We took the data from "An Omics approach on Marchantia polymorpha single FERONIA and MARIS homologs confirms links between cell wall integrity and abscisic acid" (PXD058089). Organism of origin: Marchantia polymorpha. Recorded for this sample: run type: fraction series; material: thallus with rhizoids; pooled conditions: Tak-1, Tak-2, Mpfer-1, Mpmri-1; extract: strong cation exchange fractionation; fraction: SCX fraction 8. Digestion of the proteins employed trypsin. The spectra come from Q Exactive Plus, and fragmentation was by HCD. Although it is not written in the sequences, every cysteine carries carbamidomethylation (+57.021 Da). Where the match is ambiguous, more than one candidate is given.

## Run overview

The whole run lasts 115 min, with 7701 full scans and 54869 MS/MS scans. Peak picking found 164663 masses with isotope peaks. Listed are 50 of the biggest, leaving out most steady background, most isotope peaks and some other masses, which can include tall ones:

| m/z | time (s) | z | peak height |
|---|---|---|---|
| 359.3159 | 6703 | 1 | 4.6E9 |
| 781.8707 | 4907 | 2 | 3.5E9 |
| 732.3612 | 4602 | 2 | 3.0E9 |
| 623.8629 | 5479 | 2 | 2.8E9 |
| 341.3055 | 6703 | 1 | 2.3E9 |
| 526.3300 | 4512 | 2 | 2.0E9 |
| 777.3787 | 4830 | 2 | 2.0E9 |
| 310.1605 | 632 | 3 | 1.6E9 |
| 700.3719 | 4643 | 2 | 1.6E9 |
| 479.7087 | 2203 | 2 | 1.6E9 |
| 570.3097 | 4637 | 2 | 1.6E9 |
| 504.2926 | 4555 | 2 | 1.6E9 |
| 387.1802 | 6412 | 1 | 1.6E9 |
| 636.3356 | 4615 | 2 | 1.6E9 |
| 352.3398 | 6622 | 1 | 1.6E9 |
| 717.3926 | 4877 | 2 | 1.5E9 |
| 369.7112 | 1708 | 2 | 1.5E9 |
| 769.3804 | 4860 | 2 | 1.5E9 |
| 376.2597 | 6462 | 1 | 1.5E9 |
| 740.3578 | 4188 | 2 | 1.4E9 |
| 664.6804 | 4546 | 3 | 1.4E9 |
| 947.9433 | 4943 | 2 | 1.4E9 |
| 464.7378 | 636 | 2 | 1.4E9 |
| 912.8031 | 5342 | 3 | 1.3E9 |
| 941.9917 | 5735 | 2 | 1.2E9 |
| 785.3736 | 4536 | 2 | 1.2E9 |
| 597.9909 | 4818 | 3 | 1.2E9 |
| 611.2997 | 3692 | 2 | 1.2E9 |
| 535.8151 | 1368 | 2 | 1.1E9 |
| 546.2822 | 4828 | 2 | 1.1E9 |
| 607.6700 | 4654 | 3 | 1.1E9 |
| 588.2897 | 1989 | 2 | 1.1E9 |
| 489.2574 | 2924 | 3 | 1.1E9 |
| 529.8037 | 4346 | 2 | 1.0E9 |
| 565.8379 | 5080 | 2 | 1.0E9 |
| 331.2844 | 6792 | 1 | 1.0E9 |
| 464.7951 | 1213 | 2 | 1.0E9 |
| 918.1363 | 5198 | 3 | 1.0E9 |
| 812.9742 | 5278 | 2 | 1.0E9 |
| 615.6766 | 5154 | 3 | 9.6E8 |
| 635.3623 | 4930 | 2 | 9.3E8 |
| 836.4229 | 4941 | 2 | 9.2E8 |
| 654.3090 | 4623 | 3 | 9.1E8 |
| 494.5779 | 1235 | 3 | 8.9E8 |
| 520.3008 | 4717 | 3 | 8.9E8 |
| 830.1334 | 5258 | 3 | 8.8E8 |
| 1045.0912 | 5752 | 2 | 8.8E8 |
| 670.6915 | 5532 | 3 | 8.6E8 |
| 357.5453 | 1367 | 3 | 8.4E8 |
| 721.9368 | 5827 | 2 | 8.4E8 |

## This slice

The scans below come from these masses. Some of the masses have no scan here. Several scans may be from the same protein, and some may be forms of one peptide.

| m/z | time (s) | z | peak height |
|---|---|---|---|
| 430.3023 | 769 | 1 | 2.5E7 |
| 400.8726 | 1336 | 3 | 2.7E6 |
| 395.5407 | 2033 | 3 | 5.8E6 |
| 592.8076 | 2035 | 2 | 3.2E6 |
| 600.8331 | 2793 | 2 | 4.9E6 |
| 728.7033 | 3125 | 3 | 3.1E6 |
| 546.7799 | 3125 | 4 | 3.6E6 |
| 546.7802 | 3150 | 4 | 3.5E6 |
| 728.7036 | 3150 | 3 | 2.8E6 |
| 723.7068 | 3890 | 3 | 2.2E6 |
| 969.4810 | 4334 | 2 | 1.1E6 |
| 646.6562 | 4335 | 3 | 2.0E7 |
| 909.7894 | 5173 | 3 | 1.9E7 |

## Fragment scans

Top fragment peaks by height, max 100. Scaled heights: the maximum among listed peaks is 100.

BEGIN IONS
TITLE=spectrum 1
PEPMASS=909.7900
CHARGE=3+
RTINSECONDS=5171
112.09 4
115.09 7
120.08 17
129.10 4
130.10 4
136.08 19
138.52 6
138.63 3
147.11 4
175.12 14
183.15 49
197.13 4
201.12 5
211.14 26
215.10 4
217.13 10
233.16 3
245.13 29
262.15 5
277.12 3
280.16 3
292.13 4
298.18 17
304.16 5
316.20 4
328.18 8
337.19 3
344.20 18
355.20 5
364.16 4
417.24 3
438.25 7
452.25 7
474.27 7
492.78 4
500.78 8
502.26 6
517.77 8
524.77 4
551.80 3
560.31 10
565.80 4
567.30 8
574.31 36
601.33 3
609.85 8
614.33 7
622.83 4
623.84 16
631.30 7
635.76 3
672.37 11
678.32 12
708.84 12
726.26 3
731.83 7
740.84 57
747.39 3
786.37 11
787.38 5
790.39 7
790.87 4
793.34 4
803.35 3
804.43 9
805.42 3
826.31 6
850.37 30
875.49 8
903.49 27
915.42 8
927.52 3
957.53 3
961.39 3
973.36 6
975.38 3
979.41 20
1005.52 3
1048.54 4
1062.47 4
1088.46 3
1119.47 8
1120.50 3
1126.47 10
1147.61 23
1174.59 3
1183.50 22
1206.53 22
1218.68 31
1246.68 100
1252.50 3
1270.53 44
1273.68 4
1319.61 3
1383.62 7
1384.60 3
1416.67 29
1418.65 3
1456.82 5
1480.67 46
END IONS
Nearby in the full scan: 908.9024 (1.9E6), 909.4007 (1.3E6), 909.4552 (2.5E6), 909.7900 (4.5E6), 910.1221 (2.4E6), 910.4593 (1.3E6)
Assigned peaks: no ion series assigned
Proposed peptides: none found

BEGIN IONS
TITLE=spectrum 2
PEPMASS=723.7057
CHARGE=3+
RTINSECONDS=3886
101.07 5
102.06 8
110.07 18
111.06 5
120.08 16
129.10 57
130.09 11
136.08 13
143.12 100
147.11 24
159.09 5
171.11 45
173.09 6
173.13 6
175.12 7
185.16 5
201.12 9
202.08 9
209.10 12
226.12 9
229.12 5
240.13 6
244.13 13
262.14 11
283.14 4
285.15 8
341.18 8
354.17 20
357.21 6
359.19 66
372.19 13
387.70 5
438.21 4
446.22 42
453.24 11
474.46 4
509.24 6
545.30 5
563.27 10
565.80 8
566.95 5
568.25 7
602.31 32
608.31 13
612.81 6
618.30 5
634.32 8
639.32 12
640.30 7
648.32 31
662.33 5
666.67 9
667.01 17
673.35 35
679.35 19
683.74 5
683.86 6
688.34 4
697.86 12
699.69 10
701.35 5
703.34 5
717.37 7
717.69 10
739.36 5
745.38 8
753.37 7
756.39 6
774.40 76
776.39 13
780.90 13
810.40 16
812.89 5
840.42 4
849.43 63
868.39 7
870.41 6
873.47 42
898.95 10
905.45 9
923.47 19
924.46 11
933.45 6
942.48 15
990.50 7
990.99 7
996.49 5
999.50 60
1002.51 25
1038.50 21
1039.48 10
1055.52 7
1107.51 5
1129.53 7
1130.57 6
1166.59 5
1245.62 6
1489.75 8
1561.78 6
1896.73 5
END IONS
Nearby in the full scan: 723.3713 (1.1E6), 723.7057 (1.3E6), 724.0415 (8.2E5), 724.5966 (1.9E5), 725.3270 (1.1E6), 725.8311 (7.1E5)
Assigned peaks: 147.11 (y1 +K) | 262.14 (y2 +D) | 359.19 (y3 +P) | 446.22 (y4 +S) | 602.31 (y6 +GV) | 673.35 (y7 +A) | 774.40 (y8 +T) | 387.70 (y8++) | 873.47 (y9 +V) | 1002.51 (y10 +E) | 565.80 (y11++ +K) | 1245.62 (y12 +D) | 1489.75 (y14 +MI) | 745.38 (y14++) | 780.90 (y15++ +A) | 849.43 (y16++ +H) | 898.95 (y17++ +V) | 942.48 (y18++ +S) | 999.50 (y19++ +N) | 666.67 (y19+++) | 699.69 (y20+++ +V) | 171.11 (b2 +AV) | 285.15 (b3 +N) | 372.19 (b4 +S) | 608.31 (b6 +VH) | 679.35 (b7 +A) | 810.40 (b8 +M) | 923.47 (b9 +I) | 1038.50 (b10 +D) | 1166.59 (b11 +K) | 648.32 (b12++ +E) | 697.86 (b13++ +V) | 905.45 (b18++) | 129.10 (y1-H2O) | 130.09 (y1-NH3) | 244.13 (y2-H2O) | 341.18 (y3-H2O) | 756.39 (y8-H2O) | 840.42 (y16-H2O++) | 990.50 (y19-H2O++) | 990.99 (y19-NH3++) | 354.17 (b4-H2O) | 662.33 (b7-NH3) | 453.24 (b9-H2O++) | 639.32 (b12-H2O++) | 143.12 (a2) | 717.37 (prec-H2O+++) | 717.69 (prec-NH3+++) | 173.09 (int(TA)) | 173.13 (int(VT-CO)) | 201.12 (int(VT)) | 202.08 (int(NS)) | 209.10 (int(HA)) | 229.12 (int(ID)) | 357.21 (int(IDK)) | 438.21 (int(NSVH)) | 102.06 (immonium E) | 110.07 (immonium H) | 667.01 (y19+++ M+1)
Proposed peptides:
  AVNSVHAMIDKEVTAGVSPDK isolated at M+1 | confident, 99%
Source protein: Phospholipase/carboxylesterase/thioesterase domain-containing protein (AXG93_2507s1160, A0A176W5J8)

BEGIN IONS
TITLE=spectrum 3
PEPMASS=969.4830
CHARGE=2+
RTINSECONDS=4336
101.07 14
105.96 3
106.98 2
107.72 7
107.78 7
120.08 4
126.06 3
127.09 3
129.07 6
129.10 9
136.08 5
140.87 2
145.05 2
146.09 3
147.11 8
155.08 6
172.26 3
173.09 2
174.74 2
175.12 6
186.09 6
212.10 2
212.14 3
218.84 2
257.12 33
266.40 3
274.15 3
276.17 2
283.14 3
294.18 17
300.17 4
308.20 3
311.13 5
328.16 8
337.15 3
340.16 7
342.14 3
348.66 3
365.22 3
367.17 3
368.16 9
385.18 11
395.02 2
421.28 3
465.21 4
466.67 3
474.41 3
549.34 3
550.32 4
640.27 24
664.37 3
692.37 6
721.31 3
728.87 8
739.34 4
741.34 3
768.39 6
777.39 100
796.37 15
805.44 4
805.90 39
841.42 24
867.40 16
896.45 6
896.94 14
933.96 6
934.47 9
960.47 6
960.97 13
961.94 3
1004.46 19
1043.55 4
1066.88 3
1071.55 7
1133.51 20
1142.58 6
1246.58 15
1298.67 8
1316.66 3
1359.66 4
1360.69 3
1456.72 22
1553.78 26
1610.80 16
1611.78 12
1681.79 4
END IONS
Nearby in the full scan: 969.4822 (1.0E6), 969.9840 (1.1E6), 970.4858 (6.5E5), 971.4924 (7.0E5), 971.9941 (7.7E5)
Assigned peaks: 147.11 (y1 +K) | 294.18 (y2 +F) | 640.27 (y5 +GCE) | 739.34 (y6 +V) | 796.37 (y7 +G) | 867.40 (y8 +A) | 1004.46 (y9 +H) | 1133.51 (y10 +E) | 1246.58 (y11 +L) | 1359.66 (y12 +L) | 1456.72 (y13 +P) | 728.87 (y13++) | 1553.78 (y14 +P) | 777.39 (y14++) | 1610.80 (y15 +G) | 805.90 (y15++) | 841.42 (y16++ +A) | 933.96 (y18++ +GQ) | 129.07 (b2 +AG) | 257.12 (b3 +Q) | 328.16 (b4 +A) | 385.18 (b5 +G) | 692.37 (b8 +PPL) | 1071.55 (b11 +LEH) | 1142.58 (b12 +A) | 1298.67 (b14 +GV) | 129.10 (y1-H2O) | 276.17 (y2-H2O) | 768.39 (y14-H2O++) | 896.45 (y17-H2O++) | 896.94 (y17-NH3++) | 311.13 (b4-NH3) | 367.17 (b5-H2O) | 368.16 (b5-NH3) | 465.21 (b6-NH3) | 101.07 (a2) | 300.17 (a4) | 960.47 (prec-H2O++) | 960.97 (prec-NH3++) | 127.09 (int(GP-CO)) | 155.08 (int(GP)) | 186.09 (int(GQ)) | 308.20 (int(PPL)) | 365.22 (int(GPPL)) | 421.28 (int(PPLL)) | 550.32 (int(PPLLE)) | 120.08 (immonium F) | 934.47 (y18++ M+1)
Proposed peptides:
  AGQAGPPLLEHAGVGCEFK | confident, 99%
Source protein: Phospholipase/carboxylesterase/thioesterase domain-containing protein (AXG93_2507s1160, A0A176W5J8)

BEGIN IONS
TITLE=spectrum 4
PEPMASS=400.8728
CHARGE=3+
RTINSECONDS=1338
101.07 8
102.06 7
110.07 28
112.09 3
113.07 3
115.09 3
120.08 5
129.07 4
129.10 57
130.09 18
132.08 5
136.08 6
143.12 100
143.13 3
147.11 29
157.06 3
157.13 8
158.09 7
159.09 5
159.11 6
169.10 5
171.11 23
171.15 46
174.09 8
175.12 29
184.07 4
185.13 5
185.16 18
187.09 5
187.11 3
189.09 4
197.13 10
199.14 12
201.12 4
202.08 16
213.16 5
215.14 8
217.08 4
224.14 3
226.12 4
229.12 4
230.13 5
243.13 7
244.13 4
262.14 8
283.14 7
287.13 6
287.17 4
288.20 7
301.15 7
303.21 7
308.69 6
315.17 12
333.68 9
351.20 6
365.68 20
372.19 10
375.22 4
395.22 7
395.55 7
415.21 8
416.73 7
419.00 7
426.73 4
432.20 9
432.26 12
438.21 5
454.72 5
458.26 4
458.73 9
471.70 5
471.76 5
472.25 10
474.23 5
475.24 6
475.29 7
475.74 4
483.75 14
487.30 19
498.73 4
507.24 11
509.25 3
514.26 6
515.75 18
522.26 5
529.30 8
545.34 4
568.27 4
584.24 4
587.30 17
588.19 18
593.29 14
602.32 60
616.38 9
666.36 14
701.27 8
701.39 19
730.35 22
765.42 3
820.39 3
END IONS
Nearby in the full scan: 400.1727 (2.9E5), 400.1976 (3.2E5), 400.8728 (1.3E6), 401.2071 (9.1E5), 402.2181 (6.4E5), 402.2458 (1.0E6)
Assigned peaks: 147.11 (y1 +K) | 262.14 (y2 +D) | 375.22 (y3 +I) | 522.26 (y4 +M(+15.99)) | 593.29 (y5 +A) | 730.35 (y6 +H) | 365.68 (y6++) | 415.21 (y7++ +V) | 458.73 (y8++ +S) | 515.75 (y9++ +N) | 171.11 (b2 +AV) | 372.19 (b4 +NS) | 129.10 (y1-H2O) | 130.09 (y1-NH3) | 529.30 (y5-CH4SO) | 666.36 (y6-CH4SO) | 333.68 (y6-CH4SO++) | 765.42 (y7-CH4SO) | 426.73 (y8-CH4SO++) | 483.75 (y9-CH4SO++) | 507.24 (y9-NH3++) | 143.12 (a2) | 283.14 (int(VNS-H2O)) | 301.15 (int(VNS)) | 438.21 (int(NSVH)) | 110.07 (immonium H)
Proposed peptides:
  AVNSVHAM(+15.99)IDK | confident, 99%
Source protein: Phospholipase/carboxylesterase/thioesterase domain-containing protein (AXG93_2507s1160, A0A176W5J8)

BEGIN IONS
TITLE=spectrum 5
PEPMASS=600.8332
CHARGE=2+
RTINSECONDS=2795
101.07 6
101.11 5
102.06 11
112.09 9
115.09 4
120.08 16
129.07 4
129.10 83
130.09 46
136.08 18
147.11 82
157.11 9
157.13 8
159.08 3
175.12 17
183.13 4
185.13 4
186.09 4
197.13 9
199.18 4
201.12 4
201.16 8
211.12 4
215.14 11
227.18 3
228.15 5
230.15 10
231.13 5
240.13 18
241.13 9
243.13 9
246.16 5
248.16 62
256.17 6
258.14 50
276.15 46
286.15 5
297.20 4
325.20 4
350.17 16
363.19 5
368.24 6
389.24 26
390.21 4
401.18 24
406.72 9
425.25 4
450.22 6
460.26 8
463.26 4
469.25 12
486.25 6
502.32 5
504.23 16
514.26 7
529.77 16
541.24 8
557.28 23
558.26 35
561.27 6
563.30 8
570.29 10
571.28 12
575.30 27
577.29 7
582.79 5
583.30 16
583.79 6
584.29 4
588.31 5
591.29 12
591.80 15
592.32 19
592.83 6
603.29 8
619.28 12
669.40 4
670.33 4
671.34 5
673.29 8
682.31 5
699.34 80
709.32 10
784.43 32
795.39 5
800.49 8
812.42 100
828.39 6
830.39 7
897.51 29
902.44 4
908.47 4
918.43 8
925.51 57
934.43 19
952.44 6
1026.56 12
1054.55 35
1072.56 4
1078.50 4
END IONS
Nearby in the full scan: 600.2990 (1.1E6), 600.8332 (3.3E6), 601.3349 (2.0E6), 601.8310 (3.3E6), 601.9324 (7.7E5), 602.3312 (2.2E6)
Assigned peaks: 147.11 (y1 +K) | 276.15 (y2 +E) | 389.24 (y3 +I) | 502.32 (y4 +I) | 800.49 (y7 +IGQ) | 286.15 (b2 +RE) | 401.18 (b3 +D) | 514.26 (b4 +I) | 571.28 (b5 +G) | 699.34 (b6 +Q) | 350.17 (b6++) | 812.42 (b7 +I) | 406.72 (b7++) | 925.51 (b8 +I) | 463.26 (b8++) | 1054.55 (b9 +E) | 129.10 (y1-H2O) | 130.09 (y1-NH3) | 258.14 (y2-H2O) | 682.31 (b6-NH3) | 795.39 (b7-NH3) | 908.47 (b8-NH3) | 784.43 (a7) | 897.51 (a8) | 1026.56 (a9) | 592.32 (prec-NH3++) | 186.09 (int(GQ)) | 199.18 (int(II-CO)) | 215.14 (int(IE-CO)) | 227.18 (int(II)) | 243.13 (int(IE)) | 101.07 (immonium Q) | 101.11 (immonium K) | 102.06 (immonium E) | 112.09 (immonium R-NH3)
Proposed peptides:
  REDIGQIIEK | confident, 99%
Source protein: Transcription termination factor MTERF4, chloroplastic (AXG93_2782s1120, A0A176WQW9)

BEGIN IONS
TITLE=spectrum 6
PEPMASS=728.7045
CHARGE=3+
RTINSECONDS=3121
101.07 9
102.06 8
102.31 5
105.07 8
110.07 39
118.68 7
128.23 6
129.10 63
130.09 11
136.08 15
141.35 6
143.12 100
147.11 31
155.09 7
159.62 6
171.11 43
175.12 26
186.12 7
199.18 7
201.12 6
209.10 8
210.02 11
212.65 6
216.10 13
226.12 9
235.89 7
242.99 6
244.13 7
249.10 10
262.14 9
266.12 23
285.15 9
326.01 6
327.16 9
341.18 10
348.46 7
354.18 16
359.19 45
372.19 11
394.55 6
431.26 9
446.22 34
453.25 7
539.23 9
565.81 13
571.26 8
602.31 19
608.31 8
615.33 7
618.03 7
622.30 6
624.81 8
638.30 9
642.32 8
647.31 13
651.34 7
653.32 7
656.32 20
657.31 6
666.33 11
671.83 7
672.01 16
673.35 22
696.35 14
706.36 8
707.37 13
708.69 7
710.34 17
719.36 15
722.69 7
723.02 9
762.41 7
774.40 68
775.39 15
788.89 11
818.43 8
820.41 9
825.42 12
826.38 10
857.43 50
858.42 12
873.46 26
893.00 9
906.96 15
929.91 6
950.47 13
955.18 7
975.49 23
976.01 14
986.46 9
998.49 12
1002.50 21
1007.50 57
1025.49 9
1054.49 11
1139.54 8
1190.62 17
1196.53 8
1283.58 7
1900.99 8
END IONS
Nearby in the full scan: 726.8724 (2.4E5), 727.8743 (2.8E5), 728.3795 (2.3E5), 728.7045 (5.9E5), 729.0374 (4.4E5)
Relative to scan 4, this peptide measures about 983.50 Da heavier. Recurring here: that scan's b2, b4, y1 and y2. Moved by the same mass, divided by the ion's charge: that scan's y6++ to 857.43 (y16++ here), y7++ to 906.96 (y17++ here), y8++ to 950.47 (y18++ here), y9++ to 1007.50 (y19++ here).
Assigned peaks: 147.11 (y1 +K) | 262.14 (y2 +D) | 359.19 (y3 +P) | 446.22 (y4 +S) | 602.31 (y6 +GV) | 673.35 (y7 +A) | 774.40 (y8 +T) | 873.46 (y9 +V) | 1002.50 (y10 +E) | 565.81 (y11++ +K) | 788.89 (y15++) | 857.43 (y16++ +H) | 906.96 (y17++ +V) | 950.47 (y18++ +S) | 1007.50 (y19++ +N) | 171.11 (b2 +AV) | 285.15 (b3 +N) | 372.19 (b4 +S) | 608.31 (b6 +VH) | 826.38 (b8 +AM(+15.99)) | 1054.49 (b10 +ID) | 656.32 (b12++ +KE) | 820.41 (b16++) | 129.10 (y1-H2O) | 130.09 (y1-NH3) | 244.13 (y2-H2O) | 341.18 (y3-H2O) | 975.49 (y19-CH4SO++) | 998.49 (y19-H2O++) | 354.18 (b4-H2O) | 453.25 (b5-H2O) | 647.31 (b12-H2O++) | 143.12 (a2) | 707.37 (prec-CH4SO+++) | 722.69 (prec-H2O+++) | 723.02 (prec-NH3+++) | 201.12 (int(VT)) | 209.10 (int(HA)) | 102.06 (immonium E) | 110.07 (immonium H)
Proposed peptides:
  AVNSVHAM(+15.99)IDKEVTAGVSPDK | confident, 99%
Source protein: Phospholipase/carboxylesterase/thioesterase domain-containing protein (AXG93_2507s1160, A0A176W5J8)

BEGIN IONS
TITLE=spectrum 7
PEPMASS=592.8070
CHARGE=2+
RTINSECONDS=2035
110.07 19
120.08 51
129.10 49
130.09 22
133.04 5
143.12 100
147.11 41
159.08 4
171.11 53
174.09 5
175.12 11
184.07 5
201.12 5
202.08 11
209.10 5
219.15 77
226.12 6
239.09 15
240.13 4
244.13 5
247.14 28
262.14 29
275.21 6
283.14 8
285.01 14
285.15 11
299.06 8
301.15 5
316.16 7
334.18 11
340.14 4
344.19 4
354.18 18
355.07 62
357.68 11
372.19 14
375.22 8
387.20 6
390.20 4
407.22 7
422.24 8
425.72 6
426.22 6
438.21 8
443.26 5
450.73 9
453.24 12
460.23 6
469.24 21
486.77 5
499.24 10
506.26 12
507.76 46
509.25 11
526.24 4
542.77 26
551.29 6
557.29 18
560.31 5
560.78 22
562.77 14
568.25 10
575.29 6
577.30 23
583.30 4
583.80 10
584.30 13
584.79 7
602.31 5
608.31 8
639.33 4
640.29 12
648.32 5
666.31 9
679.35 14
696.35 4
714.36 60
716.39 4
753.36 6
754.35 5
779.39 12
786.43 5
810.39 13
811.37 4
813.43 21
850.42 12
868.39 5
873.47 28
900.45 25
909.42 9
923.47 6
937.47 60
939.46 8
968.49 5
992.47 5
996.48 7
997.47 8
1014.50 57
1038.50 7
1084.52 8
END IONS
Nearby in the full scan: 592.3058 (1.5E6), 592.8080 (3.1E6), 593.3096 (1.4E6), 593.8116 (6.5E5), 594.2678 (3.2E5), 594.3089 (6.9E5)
Compared with scan 4, this peptide measures about 16.00 Da lighter. The peaks in common include that scan's b2, b4, y1, y2 and y3. Moved by the same mass, divided by the ion's charge: that scan's y4 to 506.26, y5 to 577.30, y6 to 714.36, y6++ to 357.68, y7++ to 407.22.
Assigned peaks: 147.11 (y1 +K) | 262.14 (y2 +D) | 375.22 (y3 +I) | 506.26 (y4 +M) | 577.30 (y5 +A) | 714.36 (y6 +H) | 357.68 (y6++) | 813.43 (y7 +V) | 407.22 (y7++) | 900.45 (y8 +S) | 450.73 (y8++) | 1014.50 (y9 +N) | 507.76 (y9++) | 557.29 (y10++ +V) | 171.11 (b2 +AV) | 285.15 (b3 +N) | 372.19 (b4 +S) | 608.31 (b6 +VH) | 679.35 (b7 +A) | 810.39 (b8 +M) | 923.47 (b9 +I) | 1038.50 (b10 +D) | 129.10 (y1-H2O) | 130.09 (y1-NH3) | 244.13 (y2-H2O) | 696.35 (y6-H2O) | 996.48 (y9-H2O) | 997.47 (y9-NH3) | 499.24 (y9-NH3++) | 354.18 (b4-H2O) | 453.24 (b9-H2O++) | 143.12 (a2) | 344.19 (a4) | 583.80 (prec-H2O++) | 584.30 (prec-NH3++) | 174.09 (int(NS-CO)) | 184.07 (int(NS-H2O)) | 202.08 (int(NS)) | 209.10 (int(HA)) | 283.14 (int(VNS-H2O)) | 301.15 (int(VNS)) | 340.14 (int(HAM)) | 438.21 (int(NSVH)) | 110.07 (immonium H)
Proposed peptides:
  AVNSVHAMIDK | confident, 99%
Source protein: Phospholipase/carboxylesterase/thioesterase domain-containing protein (AXG93_2507s1160, A0A176W5J8)

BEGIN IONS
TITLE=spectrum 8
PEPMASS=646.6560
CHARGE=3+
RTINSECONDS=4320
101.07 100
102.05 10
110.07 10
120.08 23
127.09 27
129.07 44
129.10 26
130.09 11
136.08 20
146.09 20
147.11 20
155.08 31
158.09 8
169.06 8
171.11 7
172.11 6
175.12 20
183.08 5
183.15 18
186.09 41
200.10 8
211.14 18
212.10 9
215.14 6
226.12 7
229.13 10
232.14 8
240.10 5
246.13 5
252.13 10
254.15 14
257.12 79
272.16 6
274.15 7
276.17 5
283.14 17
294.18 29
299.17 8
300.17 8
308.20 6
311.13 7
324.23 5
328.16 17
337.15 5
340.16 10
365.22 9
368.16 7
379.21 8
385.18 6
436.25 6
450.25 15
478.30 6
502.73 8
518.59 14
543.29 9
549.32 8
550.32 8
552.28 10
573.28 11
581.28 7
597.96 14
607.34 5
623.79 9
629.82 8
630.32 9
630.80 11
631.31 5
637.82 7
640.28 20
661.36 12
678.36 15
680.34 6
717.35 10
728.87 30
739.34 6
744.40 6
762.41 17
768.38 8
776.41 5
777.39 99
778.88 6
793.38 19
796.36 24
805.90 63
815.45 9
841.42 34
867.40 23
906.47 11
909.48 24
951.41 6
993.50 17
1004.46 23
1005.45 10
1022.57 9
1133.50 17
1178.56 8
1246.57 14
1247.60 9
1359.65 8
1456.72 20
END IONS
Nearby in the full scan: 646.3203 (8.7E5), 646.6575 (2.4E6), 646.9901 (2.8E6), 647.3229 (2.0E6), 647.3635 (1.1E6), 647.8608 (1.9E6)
The same neutral mass as scan 3, in a different charge state and at about the same time. Shared peaks include that scan's y10, y11, y12, y13, y13++, y14++, y15++ and y16++.
Assigned peaks: 147.11 (y1 +K) | 294.18 (y2 +F) | 640.28 (y5 +GCE) | 739.34 (y6 +V) | 796.36 (y7 +G) | 867.40 (y8 +A) | 1004.46 (y9 +H) | 502.73 (y9++) | 1133.50 (y10 +E) | 1246.57 (y11 +L) | 623.79 (y11++) | 1359.65 (y12 +L) | 680.34 (y12++) | 1456.72 (y13 +P) | 728.87 (y13++) | 777.39 (y14++ +P) | 805.90 (y15++ +G) | 841.42 (y16++ +A) | 129.07 (b2 +AG) | 257.12 (b3 +Q) | 328.16 (b4 +A) | 385.18 (b5 +G) | 678.36 (b15++) | 129.10 (y1-H2O) | 130.09 (y1-NH3) | 768.38 (y14-H2O++) | 240.10 (b3-NH3) | 311.13 (b4-NH3) | 368.16 (b5-NH3) | 101.07 (a2) | 229.13 (a3) | 300.17 (a4) | 127.09 (int(GP-CO)) | 155.08 (int(GP)) | 158.09 (int(GQ-CO)) | 172.11 (int(QA-CO)) | 183.15 (int(PL-CO)) | 186.09 (int(GQ)) | 200.10 (int(QA)) | 211.14 (int(PL)) | 226.12 (int(AGP)) | 252.13 (int(GPP)) | 308.20 (int(PPL)) | 324.23 (int(PLL)) | 365.22 (int(GPPL)) | 550.32 (int(PPLLE)) | 661.36 (int(PLLEHA)) | 102.05 (immonium E) | 110.07 (immonium H) | 120.08 (immonium F)
Proposed peptides:
  AGQAGPPLLEHAGVGCEFK | confident, 99%
Source protein: Phospholipase/carboxylesterase/thioesterase domain-containing protein (AXG93_2507s1160, A0A176W5J8)

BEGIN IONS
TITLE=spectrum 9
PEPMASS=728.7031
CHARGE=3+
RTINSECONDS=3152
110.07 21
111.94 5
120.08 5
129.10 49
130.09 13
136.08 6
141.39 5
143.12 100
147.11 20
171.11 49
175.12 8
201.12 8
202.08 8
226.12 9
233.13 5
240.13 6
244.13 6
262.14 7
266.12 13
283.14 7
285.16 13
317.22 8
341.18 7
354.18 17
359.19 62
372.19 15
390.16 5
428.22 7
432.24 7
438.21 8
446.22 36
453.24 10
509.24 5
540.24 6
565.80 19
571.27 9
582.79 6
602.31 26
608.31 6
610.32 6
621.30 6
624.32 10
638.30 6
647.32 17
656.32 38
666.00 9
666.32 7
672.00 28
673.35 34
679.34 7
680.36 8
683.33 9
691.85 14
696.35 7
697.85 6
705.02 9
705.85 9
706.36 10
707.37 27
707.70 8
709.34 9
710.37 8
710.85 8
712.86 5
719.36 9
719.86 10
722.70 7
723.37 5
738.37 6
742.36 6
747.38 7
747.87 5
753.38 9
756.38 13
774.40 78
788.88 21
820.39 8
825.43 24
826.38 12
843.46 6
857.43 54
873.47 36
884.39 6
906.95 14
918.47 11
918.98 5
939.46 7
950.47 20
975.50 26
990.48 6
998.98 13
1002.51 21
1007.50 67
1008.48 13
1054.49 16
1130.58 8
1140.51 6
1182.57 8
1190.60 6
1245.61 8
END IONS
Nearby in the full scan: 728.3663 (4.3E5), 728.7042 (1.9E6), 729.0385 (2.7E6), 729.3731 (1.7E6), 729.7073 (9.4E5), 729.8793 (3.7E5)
Same precursor as scan 6. Shared peaks include that scan's y9, y10, y11++, y15++, y16++, y17++, y18++ and y19++.
Assigned peaks: 147.11 (y1 +K) | 262.14 (y2 +D) | 359.19 (y3 +P) | 446.22 (y4 +S) | 602.31 (y6 +GV) | 673.35 (y7 +A) | 774.40 (y8 +T) | 873.47 (y9 +V) | 1002.51 (y10 +E) | 1130.58 (y11 +K) | 565.80 (y11++) | 1245.61 (y12 +D) | 753.38 (y14++ +M(+15.99)I) | 788.88 (y15++ +A) | 857.43 (y16++ +H) | 906.95 (y17++ +V) | 950.47 (y18++ +S) | 1007.50 (y19++ +N) | 672.00 (y19+++) | 705.02 (y20+++ +V) | 171.11 (b2 +AV) | 285.16 (b3 +N) | 372.19 (b4 +S) | 608.31 (b6 +VH) | 679.34 (b7 +A) | 826.38 (b8 +M(+15.99)) | 939.46 (b9 +I) | 1054.49 (b10 +D) | 1182.57 (b11 +K) | 656.32 (b12++ +E) | 705.85 (b13++ +V) | 756.38 (b14++ +T) | 820.39 (b16++ +AG) | 129.10 (y1-H2O) | 130.09 (y1-NH3) | 244.13 (y2-H2O) | 341.18 (y3-H2O) | 428.22 (y4-H2O) | 825.43 (y16-CH4SO++) | 975.50 (y19-CH4SO++) | 998.98 (y19-NH3++) | 354.18 (b4-H2O) | 453.24 (b5-H2O) | 582.79 (b11-H2O++) | 647.32 (b12-H2O++) | 747.38 (b14-H2O++) | 747.87 (b14-NH3++) | 143.12 (a2) | 722.70 (prec-H2O+++) | 201.12 (int(VT)) | 202.08 (int(NS)) | 438.21 (int(NSVH)) | 110.07 (immonium H) | 706.36 (b13++ M+1)
Proposed peptides:
  AVNSVHAM(+15.99)IDKEVTAGVSPDK | confident, 99%
Source protein: Phospholipase/carboxylesterase/thioesterase domain-containing protein (AXG93_2507s1160, A0A176W5J8)

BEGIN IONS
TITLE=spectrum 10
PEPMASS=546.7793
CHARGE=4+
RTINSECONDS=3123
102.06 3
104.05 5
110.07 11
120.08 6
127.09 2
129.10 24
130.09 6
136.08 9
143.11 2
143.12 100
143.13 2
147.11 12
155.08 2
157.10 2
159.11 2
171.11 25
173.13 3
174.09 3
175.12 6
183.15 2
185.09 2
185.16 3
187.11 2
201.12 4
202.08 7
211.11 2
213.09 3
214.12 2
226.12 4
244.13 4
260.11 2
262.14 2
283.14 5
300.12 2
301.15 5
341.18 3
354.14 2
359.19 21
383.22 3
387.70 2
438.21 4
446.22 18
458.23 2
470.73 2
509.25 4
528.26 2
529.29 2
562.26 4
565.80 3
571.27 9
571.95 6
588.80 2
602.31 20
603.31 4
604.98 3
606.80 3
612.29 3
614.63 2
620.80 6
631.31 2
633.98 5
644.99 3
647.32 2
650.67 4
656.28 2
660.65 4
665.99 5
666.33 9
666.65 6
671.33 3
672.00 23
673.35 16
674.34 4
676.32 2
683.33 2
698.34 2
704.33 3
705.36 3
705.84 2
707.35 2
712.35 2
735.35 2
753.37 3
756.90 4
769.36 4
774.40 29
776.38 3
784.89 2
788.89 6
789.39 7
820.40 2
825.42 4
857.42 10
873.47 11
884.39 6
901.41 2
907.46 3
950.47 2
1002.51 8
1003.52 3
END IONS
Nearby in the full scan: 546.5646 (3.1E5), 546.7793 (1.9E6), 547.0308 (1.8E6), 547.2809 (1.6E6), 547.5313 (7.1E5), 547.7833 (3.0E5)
Same neutral mass as scan 9, at another charge and at about the same time. Shared peaks include scan 9's y9, y10, y11++, y14++, y15++, y16++, y18++ and y19+++.
Assigned peaks: 147.11 (y1 +K) | 262.14 (y2 +D) | 359.19 (y3 +P) | 446.22 (y4 +S) | 602.31 (y6 +GV) | 673.35 (y7 +A) | 774.40 (y8 +T) | 387.70 (y8++) | 873.47 (y9 +V) | 1002.51 (y10 +E) | 565.80 (y11++ +K) | 753.37 (y14++ +M(+15.99)ID) | 788.89 (y15++ +A) | 857.42 (y16++ +H) | 571.95 (y16+++) | 604.98 (y17+++ +V) | 950.47 (y18++ +S) | 633.98 (y18+++) | 672.00 (y19+++ +N) | 171.11 (b2 +AV) | 705.84 (b13++) | 528.26 (b15+++ +TA) | 820.40 (b16++ +G) | 129.10 (y1-H2O) | 130.09 (y1-NH3) | 244.13 (y2-H2O) | 341.18 (y3-H2O) | 756.90 (y15-CH4SO++) | 825.42 (y16-CH4SO++) | 647.32 (b12-H2O++) | 143.12 (a2) | 157.10 (int(GV)) | 159.11 (int(SV-CO)) | 173.13 (int(VT-CO)) | 174.09 (int(NS-CO)) | 185.09 (int(SP)) | 187.11 (int(SV)) | 201.12 (int(VT)) | 202.08 (int(NS)) | 213.09 (int(PD)) | 214.12 (int(VN)) | 283.14 (int(VNS-H2O)) | 300.12 (int(SPD)) | 301.15 (int(VNS)) | 438.21 (int(NSVH)) | 102.06 (immonium E) | 104.05 (immonium M) | 110.07 (immonium H) | 789.39 (y15++ M+1)
Proposed peptides:
  AVNSVHAM(+15.99)IDKEVTAGVSPDK | confident, 99%
Source protein: Phospholipase/carboxylesterase/thioesterase domain-containing protein (AXG93_2507s1160, A0A176W5J8)

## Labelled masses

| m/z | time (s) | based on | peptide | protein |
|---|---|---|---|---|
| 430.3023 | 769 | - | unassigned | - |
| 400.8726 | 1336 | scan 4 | AVNSVHAM(+15.99)IDK | Phospholipase/carboxylesterase/thioesterase domain-containing protein (A0A176W5J8) |
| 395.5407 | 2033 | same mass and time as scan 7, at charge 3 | AVNSVHAMIDK | Phospholipase/carboxylesterase/thioesterase domain-containing protein (A0A176W5J8) |
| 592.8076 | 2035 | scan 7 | AVNSVHAMIDK | Phospholipase/carboxylesterase/thioesterase domain-containing protein (A0A176W5J8) |
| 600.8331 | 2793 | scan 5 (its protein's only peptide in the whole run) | REDIGQIIEK | Transcription termination factor MTERF4, chloroplastic (A0A176WQW9) (rests on one peptide) |
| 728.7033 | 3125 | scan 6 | AVNSVHAM(+15.99)IDKEVTAGVSPDK | Phospholipase/carboxylesterase/thioesterase domain-containing protein (A0A176W5J8) |
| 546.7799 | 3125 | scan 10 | AVNSVHAM(+15.99)IDKEVTAGVSPDK | Phospholipase/carboxylesterase/thioesterase domain-containing protein (A0A176W5J8) |
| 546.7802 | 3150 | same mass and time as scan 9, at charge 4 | AVNSVHAM(+15.99)IDKEVTAGVSPDK | Phospholipase/carboxylesterase/thioesterase domain-containing protein (A0A176W5J8) |
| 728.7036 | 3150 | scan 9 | AVNSVHAM(+15.99)IDKEVTAGVSPDK | Phospholipase/carboxylesterase/thioesterase domain-containing protein (A0A176W5J8) |
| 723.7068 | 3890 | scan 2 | AVNSVHAMIDKEVTAGVSPDK isolated at M+1 | Phospholipase/carboxylesterase/thioesterase domain-containing protein (A0A176W5J8) |
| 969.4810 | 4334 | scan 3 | AGQAGPPLLEHAGVGCEFK | Phospholipase/carboxylesterase/thioesterase domain-containing protein (A0A176W5J8) |
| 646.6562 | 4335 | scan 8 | AGQAGPPLLEHAGVGCEFK | Phospholipase/carboxylesterase/thioesterase domain-containing protein (A0A176W5J8) |
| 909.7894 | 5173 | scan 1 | unassigned | - |

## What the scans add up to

- Scans 2, 3, 4, 6, 7, 8, 9 and 10: 3 peptides of Phospholipase/carboxylesterase/thioesterase domain-containing protein (AXG93_2507s1160, A0A176W5J8). These scans cover residues 80-100 and 168-186 of its 217 residues.